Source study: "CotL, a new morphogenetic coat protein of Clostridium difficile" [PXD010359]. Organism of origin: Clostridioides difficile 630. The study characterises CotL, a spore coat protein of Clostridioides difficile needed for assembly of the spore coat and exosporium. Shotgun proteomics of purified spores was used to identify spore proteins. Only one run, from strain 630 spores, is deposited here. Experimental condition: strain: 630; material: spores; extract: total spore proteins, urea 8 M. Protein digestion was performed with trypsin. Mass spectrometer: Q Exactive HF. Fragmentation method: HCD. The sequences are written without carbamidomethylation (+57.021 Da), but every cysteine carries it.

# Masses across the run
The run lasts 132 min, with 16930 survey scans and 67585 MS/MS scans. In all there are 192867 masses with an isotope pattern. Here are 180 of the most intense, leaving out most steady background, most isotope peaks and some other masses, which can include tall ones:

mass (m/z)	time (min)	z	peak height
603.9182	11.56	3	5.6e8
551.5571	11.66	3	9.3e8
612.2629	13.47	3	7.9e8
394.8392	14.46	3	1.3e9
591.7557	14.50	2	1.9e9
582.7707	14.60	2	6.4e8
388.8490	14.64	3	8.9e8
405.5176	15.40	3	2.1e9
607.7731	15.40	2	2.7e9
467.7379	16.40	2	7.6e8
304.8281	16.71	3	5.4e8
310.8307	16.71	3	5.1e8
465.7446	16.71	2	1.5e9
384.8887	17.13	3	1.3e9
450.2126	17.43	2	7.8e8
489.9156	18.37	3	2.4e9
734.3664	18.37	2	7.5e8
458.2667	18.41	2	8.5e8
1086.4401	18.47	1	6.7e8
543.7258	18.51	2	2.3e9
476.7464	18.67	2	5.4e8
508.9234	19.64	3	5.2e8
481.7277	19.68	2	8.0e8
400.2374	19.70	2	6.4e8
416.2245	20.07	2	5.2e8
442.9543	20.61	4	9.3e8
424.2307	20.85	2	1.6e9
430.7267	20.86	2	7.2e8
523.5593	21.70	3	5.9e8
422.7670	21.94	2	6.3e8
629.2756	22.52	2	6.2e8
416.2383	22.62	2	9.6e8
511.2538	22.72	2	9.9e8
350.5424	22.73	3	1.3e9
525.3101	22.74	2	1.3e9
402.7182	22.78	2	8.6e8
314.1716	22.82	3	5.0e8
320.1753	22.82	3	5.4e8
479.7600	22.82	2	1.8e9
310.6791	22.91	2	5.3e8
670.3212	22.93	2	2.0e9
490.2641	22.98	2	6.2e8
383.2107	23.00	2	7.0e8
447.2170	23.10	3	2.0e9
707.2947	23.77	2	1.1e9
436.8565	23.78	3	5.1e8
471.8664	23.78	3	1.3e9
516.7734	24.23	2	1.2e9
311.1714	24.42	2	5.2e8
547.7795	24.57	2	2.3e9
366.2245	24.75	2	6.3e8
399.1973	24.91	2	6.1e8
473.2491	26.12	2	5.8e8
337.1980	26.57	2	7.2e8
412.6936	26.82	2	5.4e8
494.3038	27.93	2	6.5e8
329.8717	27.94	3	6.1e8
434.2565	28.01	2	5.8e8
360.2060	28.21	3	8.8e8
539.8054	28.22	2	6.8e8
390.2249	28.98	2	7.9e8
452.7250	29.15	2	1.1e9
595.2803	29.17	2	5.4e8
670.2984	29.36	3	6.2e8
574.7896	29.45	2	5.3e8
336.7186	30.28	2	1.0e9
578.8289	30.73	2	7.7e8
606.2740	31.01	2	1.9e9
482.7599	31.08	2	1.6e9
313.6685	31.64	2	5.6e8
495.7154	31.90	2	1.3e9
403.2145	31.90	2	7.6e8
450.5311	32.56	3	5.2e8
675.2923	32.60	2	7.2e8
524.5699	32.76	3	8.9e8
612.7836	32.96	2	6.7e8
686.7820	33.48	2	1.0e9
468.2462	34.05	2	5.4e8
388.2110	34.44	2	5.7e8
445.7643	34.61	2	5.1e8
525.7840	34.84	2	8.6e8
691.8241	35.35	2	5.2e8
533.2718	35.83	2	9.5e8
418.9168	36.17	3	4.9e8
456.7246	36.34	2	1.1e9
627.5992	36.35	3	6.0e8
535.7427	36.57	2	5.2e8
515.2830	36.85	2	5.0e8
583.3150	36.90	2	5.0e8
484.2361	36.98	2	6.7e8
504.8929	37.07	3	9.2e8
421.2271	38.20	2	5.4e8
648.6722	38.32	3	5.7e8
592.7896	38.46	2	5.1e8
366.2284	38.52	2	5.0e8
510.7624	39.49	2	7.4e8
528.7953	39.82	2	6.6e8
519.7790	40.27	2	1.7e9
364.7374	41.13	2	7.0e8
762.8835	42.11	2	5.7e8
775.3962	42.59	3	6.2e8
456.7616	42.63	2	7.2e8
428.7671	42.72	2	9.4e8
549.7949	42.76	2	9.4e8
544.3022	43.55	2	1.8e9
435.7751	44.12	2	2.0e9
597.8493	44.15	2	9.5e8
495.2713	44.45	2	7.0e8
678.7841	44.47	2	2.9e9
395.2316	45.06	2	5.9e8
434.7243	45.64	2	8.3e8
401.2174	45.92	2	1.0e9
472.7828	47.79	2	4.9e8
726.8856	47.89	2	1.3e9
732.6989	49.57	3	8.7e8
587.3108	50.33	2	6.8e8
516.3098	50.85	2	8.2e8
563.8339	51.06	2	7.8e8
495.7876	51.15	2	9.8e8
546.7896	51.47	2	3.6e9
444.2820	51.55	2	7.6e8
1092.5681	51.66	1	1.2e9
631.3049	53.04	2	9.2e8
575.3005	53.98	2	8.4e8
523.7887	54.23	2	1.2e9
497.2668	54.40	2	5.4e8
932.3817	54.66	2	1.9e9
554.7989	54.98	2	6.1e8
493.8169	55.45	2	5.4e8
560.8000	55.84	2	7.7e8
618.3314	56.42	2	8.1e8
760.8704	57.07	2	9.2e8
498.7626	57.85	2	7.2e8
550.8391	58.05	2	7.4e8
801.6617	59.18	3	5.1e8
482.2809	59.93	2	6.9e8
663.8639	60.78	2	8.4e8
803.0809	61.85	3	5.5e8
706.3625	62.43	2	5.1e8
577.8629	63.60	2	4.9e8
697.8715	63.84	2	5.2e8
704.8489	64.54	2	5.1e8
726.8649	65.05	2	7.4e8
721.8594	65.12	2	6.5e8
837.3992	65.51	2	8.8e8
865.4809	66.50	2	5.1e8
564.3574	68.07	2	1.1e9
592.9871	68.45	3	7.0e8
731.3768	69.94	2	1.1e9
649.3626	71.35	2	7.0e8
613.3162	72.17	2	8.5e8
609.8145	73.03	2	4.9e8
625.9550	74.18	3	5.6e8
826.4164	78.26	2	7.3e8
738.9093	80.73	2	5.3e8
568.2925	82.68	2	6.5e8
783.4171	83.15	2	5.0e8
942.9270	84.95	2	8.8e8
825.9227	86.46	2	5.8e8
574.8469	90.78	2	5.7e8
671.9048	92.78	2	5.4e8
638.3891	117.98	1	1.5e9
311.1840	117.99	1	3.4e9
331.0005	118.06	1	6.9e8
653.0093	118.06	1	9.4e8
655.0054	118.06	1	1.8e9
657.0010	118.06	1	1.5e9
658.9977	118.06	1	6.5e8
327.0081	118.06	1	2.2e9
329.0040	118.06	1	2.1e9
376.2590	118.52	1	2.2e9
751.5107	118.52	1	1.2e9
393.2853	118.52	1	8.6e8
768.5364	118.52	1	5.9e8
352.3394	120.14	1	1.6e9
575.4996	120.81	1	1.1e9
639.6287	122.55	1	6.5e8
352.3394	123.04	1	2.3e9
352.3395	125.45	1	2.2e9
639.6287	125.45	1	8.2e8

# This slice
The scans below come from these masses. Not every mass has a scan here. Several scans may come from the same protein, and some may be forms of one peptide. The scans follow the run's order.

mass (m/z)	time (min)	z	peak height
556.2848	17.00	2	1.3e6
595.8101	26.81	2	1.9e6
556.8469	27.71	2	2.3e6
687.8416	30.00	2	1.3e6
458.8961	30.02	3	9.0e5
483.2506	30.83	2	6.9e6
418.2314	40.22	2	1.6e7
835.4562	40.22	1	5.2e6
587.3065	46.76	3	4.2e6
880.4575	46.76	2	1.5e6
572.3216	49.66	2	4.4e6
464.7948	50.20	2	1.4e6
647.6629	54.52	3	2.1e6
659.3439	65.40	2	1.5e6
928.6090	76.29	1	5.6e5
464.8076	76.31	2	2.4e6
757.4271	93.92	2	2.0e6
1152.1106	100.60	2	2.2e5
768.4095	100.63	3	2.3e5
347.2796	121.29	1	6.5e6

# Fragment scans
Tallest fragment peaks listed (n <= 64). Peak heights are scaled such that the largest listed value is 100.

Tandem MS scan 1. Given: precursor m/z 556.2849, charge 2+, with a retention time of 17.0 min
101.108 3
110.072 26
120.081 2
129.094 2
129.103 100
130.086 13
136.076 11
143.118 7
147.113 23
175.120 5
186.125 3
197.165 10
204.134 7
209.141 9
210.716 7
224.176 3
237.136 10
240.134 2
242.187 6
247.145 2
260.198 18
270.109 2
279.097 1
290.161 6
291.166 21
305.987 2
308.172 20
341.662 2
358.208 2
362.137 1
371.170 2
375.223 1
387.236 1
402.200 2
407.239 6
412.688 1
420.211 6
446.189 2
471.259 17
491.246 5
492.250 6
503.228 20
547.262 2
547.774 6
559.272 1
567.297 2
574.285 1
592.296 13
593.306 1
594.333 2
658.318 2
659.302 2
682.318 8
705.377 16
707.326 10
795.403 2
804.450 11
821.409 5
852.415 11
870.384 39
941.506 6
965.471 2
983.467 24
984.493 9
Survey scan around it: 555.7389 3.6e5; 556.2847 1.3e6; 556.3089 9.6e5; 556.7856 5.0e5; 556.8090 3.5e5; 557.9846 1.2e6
Ranked matches:
  KLYDTAESGK, confident, 99%
Fragment assignments: 101.11 is a1 | 129.10 is y1-18 | 130.09 is y1-17 | 136.08 is imm. Y | 147.11 is y1 | 186.13 is y2-18 | 204.13 is y2 | 224.18 is b2-18 | 242.19 is b2 | 291.17 is y3 | 387.24 is b3-18 | 402.20 is y4-18 | 420.21 is y4 | 491.25 is y5 | 547.77 is p-17(2+) | 574.29 is y6-18 | 592.30 is y6 | 707.33 is y7 | 821.41 is b7 | 870.38 is y8 | 983.47 is y9

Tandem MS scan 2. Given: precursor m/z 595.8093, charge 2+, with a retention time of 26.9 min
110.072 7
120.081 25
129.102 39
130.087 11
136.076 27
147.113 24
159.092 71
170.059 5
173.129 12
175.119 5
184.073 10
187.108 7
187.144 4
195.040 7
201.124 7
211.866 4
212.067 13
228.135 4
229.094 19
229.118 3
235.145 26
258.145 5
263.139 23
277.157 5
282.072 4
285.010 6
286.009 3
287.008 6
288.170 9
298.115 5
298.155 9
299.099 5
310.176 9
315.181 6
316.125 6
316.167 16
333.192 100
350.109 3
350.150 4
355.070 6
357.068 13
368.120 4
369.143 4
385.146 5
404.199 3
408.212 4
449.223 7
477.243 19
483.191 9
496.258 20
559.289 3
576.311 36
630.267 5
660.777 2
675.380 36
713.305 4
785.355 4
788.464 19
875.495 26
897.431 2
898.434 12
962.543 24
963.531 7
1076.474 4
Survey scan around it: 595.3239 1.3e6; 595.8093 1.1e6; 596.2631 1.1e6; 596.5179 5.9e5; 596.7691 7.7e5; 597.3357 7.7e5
Ranked matches:
  NNSSLVVTNSR, confident, 99%
Fragment assignments: 175.12 is y1 | 212.07 is b2-17 | 229.09 is b2 | 298.12 is b3-18 | 299.10 is b3-17 | 316.13 is b3 | 385.15 is b4-18 | 477.24 is y4 | 559.29 is y5-17 | 576.31 is y5 | 675.38 is y6 | 788.46 is y7 | 875.50 is y8

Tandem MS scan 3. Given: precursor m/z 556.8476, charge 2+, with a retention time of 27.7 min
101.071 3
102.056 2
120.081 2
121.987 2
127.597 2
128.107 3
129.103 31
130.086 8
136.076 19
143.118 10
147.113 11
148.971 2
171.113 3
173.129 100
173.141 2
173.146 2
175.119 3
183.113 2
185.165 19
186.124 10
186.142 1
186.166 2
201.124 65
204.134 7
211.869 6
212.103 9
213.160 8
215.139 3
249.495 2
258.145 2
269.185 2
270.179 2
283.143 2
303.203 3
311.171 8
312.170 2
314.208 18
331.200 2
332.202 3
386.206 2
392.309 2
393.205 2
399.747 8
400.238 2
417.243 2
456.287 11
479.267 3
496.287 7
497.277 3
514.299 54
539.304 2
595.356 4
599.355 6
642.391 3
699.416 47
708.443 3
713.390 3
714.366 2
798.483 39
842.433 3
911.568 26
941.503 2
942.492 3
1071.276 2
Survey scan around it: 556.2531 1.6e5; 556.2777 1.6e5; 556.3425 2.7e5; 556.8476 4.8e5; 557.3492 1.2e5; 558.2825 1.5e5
Ranked matches:
  TVIVGKPNVGK at M+1, confident, 99%
Fragment assignments: 129.10 is y1-18 | 130.09 is y1-17 | 147.11 is y1 | 173.13 is a2 | 183.11 is b2-18 | 185.17 is VI-28 internal | 186.12 is y2-18 | 201.12 is b2 | 204.13 is y2 | 212.10 is PN internal | 213.16 is VI internal | 270.18 is IVG internal | 303.20 is y3 | 311.17 is PNV internal | 314.21 is b3 | 399.75 is y8(2+) | 417.24 is y4 | 456.29 is y9(2+) | 497.28 is y5-17 | 514.30 is y5 | 642.39 is y6 | 699.42 is y7 | 798.48 is y8 | 911.57 is y9

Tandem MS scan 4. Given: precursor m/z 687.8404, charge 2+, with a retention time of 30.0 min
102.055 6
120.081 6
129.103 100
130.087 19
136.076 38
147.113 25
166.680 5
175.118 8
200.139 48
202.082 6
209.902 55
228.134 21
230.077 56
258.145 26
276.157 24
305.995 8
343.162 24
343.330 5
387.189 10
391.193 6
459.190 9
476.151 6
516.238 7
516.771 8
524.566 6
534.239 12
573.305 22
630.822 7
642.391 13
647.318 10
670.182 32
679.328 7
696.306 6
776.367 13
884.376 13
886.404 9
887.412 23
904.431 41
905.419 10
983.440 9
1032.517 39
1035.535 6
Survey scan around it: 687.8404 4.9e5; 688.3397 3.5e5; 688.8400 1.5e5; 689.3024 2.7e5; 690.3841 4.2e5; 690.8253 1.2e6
Ranked matches:
  NDLKQEIEEEK, confident, 99%
Fragment assignments: 102.06 is imm. E | 129.10 is y1-18 | 130.09 is y1-17 | 147.11 is y1 | 202.08 is a2 | 230.08 is b2 | 258.15 is y2-18 | 276.16 is y2 | 343.16 is b3 | 387.19 is y3-18 | 516.24 is y4-18 | 516.77 is y8(2+) | 534.24 is y4 | 573.31 is y9(2+) | 630.82 is y10(2+) | 647.32 is y5 | 679.33 is p-17(2+) | 776.37 is y6 | 886.40 is y7-18 | 887.41 is y7-17 | 904.43 is y7 | 1032.52 is y8

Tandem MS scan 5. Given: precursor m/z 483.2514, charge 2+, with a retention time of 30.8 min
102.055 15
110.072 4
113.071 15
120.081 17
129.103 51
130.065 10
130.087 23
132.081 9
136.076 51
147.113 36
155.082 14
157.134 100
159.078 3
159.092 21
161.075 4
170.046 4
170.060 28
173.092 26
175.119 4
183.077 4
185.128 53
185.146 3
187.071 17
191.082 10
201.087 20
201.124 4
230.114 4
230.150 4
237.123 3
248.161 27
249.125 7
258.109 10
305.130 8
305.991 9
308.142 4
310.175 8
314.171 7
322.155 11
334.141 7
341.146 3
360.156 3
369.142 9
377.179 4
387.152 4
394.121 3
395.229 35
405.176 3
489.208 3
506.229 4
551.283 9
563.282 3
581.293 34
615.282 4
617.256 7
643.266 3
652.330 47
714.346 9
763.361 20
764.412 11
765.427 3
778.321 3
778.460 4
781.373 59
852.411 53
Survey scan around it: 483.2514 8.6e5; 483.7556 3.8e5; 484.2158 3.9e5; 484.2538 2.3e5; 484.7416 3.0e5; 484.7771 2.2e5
Ranked matches:
  LAEAGEFTK, confident, 99%
Fragment assignments: 102.06 is imm. E | 120.08 is imm. F | 129.10 is y1-18 | 130.09 is y1-17 | 147.11 is y1 | 157.13 is a2 | 159.08 is GE-28 internal | 173.09 is AE-28 internal | 183.08 is AE-18 internal | 185.13 is b2 | 187.07 is GE internal | 201.09 is AE internal | 230.15 is y2-18 | 248.16 is y2 | 249.13 is FT internal | 258.11 is EAG internal | 314.17 is b3 | 334.14 is GEF internal | 387.15 is EAGE internal | 395.23 is y3 | 405.18 is AGEF internal | 563.28 is y5-18 | 581.29 is y5 | 652.33 is y6 | 763.36 is y7-18 | 781.37 is y7 | 852.41 is y8

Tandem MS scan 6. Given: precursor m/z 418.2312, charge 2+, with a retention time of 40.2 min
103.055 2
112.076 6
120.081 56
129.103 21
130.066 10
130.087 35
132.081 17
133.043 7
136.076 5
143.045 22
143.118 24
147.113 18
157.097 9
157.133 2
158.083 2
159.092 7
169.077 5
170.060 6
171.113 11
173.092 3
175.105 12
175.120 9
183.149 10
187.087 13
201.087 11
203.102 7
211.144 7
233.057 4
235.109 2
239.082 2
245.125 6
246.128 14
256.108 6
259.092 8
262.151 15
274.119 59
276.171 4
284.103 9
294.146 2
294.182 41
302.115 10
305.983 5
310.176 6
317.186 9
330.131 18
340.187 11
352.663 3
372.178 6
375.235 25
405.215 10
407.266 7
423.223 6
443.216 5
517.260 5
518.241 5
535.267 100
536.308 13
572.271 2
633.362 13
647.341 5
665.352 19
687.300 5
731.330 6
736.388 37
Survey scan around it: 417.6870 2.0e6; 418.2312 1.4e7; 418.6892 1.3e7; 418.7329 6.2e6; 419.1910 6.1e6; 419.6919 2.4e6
Ranked matches:
  VAEEIFK, confident, 98%
Fragment assignments: 120.08 is imm. F | 129.10 is y1-18 | 130.09 is y1-17 | 143.12 is a2 | 147.11 is y1 | 171.11 is b2 | 276.17 is y2-18 | 294.18 is y2 | 330.13 is AEE internal | 372.18 is EEI internal | 407.27 is y3 | 443.22 is AEEI internal | 536.31 is y4 | 647.34 is y5-18 | 665.35 is y5 | 736.39 is y6

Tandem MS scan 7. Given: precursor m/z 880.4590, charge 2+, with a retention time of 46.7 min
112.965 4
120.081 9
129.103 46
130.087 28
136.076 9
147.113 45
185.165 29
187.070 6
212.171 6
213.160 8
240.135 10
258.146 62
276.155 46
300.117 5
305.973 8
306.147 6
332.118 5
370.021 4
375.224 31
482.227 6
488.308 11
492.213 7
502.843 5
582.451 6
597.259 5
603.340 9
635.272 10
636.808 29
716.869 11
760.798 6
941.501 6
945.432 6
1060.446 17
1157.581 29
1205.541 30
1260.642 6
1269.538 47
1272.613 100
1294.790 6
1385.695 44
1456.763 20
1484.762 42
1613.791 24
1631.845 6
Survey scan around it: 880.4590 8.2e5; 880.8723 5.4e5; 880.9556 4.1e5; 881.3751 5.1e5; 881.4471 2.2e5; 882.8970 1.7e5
Ranked matches:
  IVDTAGIRDTDDIVEK, confident, 99%
Fragment assignments: 129.10 is y1-18 | 130.09 is y1-17 | 147.11 is y1 | 185.17 is a2 | 213.16 is b2 | 258.15 is y2-18 | 276.16 is y2 | 375.22 is y3 | 488.31 is y4 | 603.34 is y5 | 636.81 is b12(2+) | 716.87 is y13(2+) | 941.50 is b9 | 1157.58 is b11 | 1260.64 is y11 | 1272.61 is b12 | 1385.70 is b13 | 1456.76 is a14 | 1484.76 is b14 | 1613.79 is b15

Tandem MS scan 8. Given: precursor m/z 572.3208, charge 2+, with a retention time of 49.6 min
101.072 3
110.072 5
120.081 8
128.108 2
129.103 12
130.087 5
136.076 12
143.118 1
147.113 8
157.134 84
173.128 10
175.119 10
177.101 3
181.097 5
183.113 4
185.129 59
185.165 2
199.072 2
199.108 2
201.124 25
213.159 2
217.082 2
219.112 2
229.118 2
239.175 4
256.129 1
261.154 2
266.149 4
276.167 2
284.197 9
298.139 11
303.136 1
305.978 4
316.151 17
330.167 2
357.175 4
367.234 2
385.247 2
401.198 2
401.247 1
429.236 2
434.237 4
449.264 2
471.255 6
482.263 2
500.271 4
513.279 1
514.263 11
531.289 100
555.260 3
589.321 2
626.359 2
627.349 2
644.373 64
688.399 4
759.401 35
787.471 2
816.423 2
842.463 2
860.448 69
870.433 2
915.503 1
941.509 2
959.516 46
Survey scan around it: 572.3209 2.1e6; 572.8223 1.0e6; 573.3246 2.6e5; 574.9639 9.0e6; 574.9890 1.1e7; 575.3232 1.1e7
Ranked matches:
  AIVTDIPGTTR, confident, 99%
Fragment assignments: 157.13 is a2 | 173.13 is VT-28 internal | 175.12 is y1 | 183.11 is VT-18 internal | 185.13 is b2 | 185.17 is IV-28 internal | 199.07 is TD-18 internal | 201.12 is VT internal | 213.16 is IV internal | 217.08 is TD internal | 229.12 is DI internal | 256.13 is PGT internal | 266.15 is y5(2+) | 276.17 is y2 | 284.20 is b3 | 298.14 is VTD-18 internal | 316.15 is VTD internal | 330.17 is TDI internal | 357.18 is PGTT internal | 367.23 is b4-18 | 385.25 is b4 | 429.24 is IVTD internal | 434.24 is y4 | 471.26 is y9-18(2+) | 482.26 is b5-18 | 500.27 is b5 | 513.28 is y5-18 | 514.26 is y5-17 | 531.29 is y5 | 626.36 is y6-18 | 627.35 is y6-17 | 644.37 is y6 | 759.40 is y7 | 860.45 is y8 | 941.51 is y9-18 | 959.52 is y9

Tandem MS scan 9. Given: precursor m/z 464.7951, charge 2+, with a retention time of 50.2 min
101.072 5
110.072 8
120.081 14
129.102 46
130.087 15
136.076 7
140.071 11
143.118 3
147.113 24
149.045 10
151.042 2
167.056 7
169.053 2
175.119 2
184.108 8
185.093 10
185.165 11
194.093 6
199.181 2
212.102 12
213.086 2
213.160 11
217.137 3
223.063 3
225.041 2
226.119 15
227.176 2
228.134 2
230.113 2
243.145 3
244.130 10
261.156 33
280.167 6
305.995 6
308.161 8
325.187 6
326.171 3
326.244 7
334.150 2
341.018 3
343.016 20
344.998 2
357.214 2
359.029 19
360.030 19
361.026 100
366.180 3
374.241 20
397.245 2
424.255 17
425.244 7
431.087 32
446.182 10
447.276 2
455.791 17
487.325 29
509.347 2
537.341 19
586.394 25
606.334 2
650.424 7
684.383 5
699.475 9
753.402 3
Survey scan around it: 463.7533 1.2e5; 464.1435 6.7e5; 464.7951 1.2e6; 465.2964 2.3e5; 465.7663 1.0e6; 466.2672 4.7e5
Ranked matches:
  QTIVLLNK, confident, 99%
Fragment assignments: 101.07 is a1 | 129.10 is y1-18 | 130.09 is y1-17 | 147.11 is y1 | 212.10 is b2-18 | 213.09 is b2-17 | 230.11 is b2 | 243.15 is y2-18 | 244.13 is y2-17 | 261.16 is y2 | 325.19 is b3-18 | 326.17 is b3-17 | 326.24 is IVL internal | 357.21 is y3-17 | 374.24 is y3 | 424.26 is b4-18 | 425.24 is b4-17 | 455.79 is p-18(2+) | 487.33 is y4 | 537.34 is b5-18 | 586.39 is y5 | 650.42 is b6-18 | 699.48 is y6

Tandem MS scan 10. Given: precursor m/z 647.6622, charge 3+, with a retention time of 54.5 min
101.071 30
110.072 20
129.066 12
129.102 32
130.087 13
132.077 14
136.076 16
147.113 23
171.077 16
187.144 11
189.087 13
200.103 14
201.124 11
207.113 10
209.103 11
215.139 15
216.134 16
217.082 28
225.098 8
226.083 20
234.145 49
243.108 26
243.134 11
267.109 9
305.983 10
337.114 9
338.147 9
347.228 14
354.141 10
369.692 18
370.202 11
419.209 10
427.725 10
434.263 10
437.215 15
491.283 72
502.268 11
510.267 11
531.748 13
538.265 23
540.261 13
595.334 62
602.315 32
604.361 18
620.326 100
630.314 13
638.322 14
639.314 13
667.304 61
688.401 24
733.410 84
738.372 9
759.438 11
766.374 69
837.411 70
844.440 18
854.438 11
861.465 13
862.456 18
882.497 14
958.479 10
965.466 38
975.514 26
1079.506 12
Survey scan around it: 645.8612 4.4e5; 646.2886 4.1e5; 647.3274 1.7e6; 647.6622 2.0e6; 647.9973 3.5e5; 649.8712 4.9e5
Ranked matches:
  TDIAHEVAQNQLEGSLSK at M+1, confident, 99%
Fragment assignments: 101.07 is imm. Q | 110.07 is imm. H | 129.10 is y1-18 | 130.09 is y1-17 | 147.11 is y1 | 189.09 is a2 | 200.10 is AQ internal | 201.12 is SL internal | 209.10 is AH internal | 215.14 is LE-28 internal | 216.13 is y2-18 | 217.08 is b2 | 234.15 is y2 | 243.11 is QN internal | 243.13 is LE internal | 267.11 is HE internal | 338.15 is AHE internal | 347.23 is y3 | 419.21 is b8(2+) | 434.26 is y4 | 437.22 is DIAH internal | 491.28 is y5 | 510.27 is a5 | 531.75 is b10-17(2+) | 538.27 is b5 | 540.26 is b10(2+) | 602.32 is y6-18 | 620.33 is y6 | 639.31 is a6 | 667.30 is b6 | 733.41 is y7 | 766.37 is b7 | 837.41 is b8 | 844.44 is y8-17 | 861.47 is y8 | 862.46 is y16(2+) | 958.48 is y9-17 | 965.47 is b9 | 975.51 is y9 | 1079.51 is b10

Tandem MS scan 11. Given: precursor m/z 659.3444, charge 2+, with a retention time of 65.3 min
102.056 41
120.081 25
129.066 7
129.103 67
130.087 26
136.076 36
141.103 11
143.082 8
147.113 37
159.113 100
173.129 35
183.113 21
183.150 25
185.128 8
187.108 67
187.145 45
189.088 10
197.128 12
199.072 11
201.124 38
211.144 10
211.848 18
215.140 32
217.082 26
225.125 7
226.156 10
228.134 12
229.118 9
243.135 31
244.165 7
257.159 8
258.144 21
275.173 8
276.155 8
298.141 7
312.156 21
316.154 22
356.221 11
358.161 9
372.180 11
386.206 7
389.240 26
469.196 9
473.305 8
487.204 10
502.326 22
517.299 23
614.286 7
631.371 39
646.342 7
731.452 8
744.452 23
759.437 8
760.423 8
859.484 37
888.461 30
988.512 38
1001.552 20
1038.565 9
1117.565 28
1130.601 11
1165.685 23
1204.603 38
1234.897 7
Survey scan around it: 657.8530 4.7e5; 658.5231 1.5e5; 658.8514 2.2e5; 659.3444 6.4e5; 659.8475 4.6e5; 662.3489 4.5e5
Ranked matches:
  LSEEDIEILEK, confident, 99%
Fragment assignments: 102.06 is imm. E | 129.10 is y1-18 | 130.09 is y1-17 | 147.11 is y1 | 173.13 is a2 | 183.11 is b2-18 | 201.12 is b2 | 258.14 is y2-18 | 276.16 is y2 | 312.16 is b3-18 | 356.22 is IEI internal | 358.16 is EDI internal | 389.24 is y3 | 487.20 is EEDI internal | 502.33 is y4 | 631.37 is y5 | 744.45 is y6 | 859.48 is y7 | 988.51 is y8 | 1117.57 is y9 | 1204.60 is y10

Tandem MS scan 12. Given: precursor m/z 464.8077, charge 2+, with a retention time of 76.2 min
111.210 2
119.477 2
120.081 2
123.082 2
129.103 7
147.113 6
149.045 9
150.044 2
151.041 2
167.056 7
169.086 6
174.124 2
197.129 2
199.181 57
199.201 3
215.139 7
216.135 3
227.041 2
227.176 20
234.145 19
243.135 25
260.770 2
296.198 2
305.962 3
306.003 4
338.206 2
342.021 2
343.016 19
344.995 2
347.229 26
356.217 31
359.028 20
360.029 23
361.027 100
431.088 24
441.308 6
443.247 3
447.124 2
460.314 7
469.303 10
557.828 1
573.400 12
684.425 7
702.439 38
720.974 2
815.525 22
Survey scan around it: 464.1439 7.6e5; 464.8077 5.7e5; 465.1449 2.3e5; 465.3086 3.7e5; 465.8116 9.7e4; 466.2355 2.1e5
Ranked matches:
  ILELILSK, confident, 99%
Fragment assignments: 129.10 is y1-18 | 147.11 is y1 | 199.18 is a2 | 215.14 is LE-28 internal | 216.14 is y2-18 | 227.18 is b2 | 234.15 is y2 | 243.14 is LE internal | 338.21 is b3-18 | 347.23 is y3 | 356.22 is b3 | 441.31 is a4 | 460.31 is y4 | 469.30 is b4 | 573.40 is y5 | 684.43 is y6-18 | 702.44 is y6 | 815.53 is y7

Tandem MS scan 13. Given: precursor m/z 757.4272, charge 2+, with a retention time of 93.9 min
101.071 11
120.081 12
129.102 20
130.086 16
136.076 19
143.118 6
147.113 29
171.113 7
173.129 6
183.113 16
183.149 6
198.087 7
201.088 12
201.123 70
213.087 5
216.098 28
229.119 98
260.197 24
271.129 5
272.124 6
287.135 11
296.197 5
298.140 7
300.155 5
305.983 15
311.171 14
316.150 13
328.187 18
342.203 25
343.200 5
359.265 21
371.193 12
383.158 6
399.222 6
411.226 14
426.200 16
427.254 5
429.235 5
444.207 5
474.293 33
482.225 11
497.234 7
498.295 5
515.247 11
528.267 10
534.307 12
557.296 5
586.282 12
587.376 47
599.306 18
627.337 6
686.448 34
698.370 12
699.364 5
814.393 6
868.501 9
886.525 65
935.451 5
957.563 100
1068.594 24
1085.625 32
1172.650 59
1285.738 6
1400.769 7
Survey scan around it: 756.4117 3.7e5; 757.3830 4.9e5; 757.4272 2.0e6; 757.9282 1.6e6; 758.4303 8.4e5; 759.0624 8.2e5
Ranked matches:
  IDLSQAEAVIDVIK, confident, 99%
Fragment assignments: 101.07 is imm. Q | 129.10 is y1-18 | 130.09 is y1-17 | 143.12 is AV-28 internal | 147.11 is y1 | 171.11 is AV internal | 198.09 is SQ-18 internal | 201.09 is AE internal | 201.12 is a2 | 216.10 is SQ internal | 229.12 is b2 | 260.20 is y2 | 272.12 is AEA internal | 287.14 is SQA internal | 298.14 is DLS-18 internal | 300.16 is EAV internal | 316.15 is DLS internal | 328.19 is VID internal | 342.20 is b3 | 359.27 is y3 | 371.19 is AEAV internal | 399.22 is AVID internal | 411.23 is b4-18 | 427.25 is VIDV internal | 429.24 is b4 | 444.21 is DLSQ internal | 474.29 is y4 | 534.31 is y10-18(2+) | 557.30 is b5 | 587.38 is y5 | 686.45 is y6 | 886.53 is y8 | 957.56 is y9 | 1068.59 is y10-17 | 1085.63 is y10 | 1172.65 is y11 | 1285.74 is y12 | 1400.77 is y13

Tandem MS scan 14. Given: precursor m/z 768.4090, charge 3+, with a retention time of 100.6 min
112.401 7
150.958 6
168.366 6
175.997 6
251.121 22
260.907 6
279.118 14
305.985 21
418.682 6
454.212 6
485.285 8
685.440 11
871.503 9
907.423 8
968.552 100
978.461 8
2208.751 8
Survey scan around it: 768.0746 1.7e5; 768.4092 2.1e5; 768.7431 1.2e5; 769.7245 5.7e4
Ranked matches:
  MFIDDTIAAIATAPGEGGIGILR at M+1, probable, 90%
Fragment assignments: 251.12 is a2 | 279.12 is b2 | 685.44 is y7 | 871.50 is y9 | 907.42 is b8 | 968.55 is y10 | 978.46 is b9

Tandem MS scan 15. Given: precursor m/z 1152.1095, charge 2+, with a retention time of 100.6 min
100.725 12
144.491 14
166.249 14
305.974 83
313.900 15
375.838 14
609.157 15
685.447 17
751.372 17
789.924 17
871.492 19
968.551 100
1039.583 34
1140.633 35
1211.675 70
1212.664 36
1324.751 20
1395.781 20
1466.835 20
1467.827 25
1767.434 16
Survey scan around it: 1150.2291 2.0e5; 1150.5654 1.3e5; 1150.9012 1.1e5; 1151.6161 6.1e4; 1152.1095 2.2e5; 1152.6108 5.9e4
Ranked matches:
  MFIDDTIAAIATAPGEGGIGILR at M+1, probable, 90%
Fragment assignments: 685.45 is y7 | 871.49 is y9 | 968.55 is y10 | 1039.58 is y11 | 1140.63 is y12 | 1211.68 is y13 | 1324.75 is y14 | 1395.78 is y15 | 1466.84 is y16 | 1467.83 is y16 M+1

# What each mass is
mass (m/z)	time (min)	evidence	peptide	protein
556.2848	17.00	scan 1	KLYDTAESGK	mnmE
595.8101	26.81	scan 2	NNSSLVVTNSR	mnmE
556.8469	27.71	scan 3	TVIVGKPNVGK at M+1	mnmE
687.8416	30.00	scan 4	NDLKQEIEEEK	mnmE
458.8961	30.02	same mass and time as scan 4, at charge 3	NDLKQEIEEEK	mnmE
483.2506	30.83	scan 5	LAEAGEFTK	mnmE
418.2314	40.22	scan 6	VAEEIFK	mnmE
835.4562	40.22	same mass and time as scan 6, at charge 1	VAEEIFK	mnmE
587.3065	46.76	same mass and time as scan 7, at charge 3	IVDTAGIRDTDDIVEK	mnmE
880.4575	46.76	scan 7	IVDTAGIRDTDDIVEK	mnmE
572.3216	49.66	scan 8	AIVTDIPGTTR	mnmE
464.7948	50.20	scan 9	QTIVLLNK	mnmE
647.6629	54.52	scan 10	TDIAHEVAQNQLEGSLSK at M+1	mnmE
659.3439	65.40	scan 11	LSEEDIEILEK	mnmE
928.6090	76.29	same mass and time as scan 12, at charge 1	ILELILSK	mnmE
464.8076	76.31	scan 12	ILELILSK	mnmE
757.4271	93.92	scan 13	IDLSQAEAVIDVIK	mnmE
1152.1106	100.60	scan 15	MFIDDTIAAIATAPGEGGIGILR at M+1	mnmE
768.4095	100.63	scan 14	MFIDDTIAAIATAPGEGGIGILR at M+1	mnmE
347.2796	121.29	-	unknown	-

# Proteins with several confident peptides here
- Scans 1, 2, 3, 4, 5, 6, 7, 8, 9, 10, 11, 12, 13, 14 and 15: 14 peptides of tRNA modification GTPase MnmE (mnmE, Q181S7). These scans cover residues 1-23, 32-38, 99-106, 110-118, 126-139, 142-159, 207-216, 224-234, 247-257, 273-288, 314-324, 329-347 and 386-396 of its 459 residues.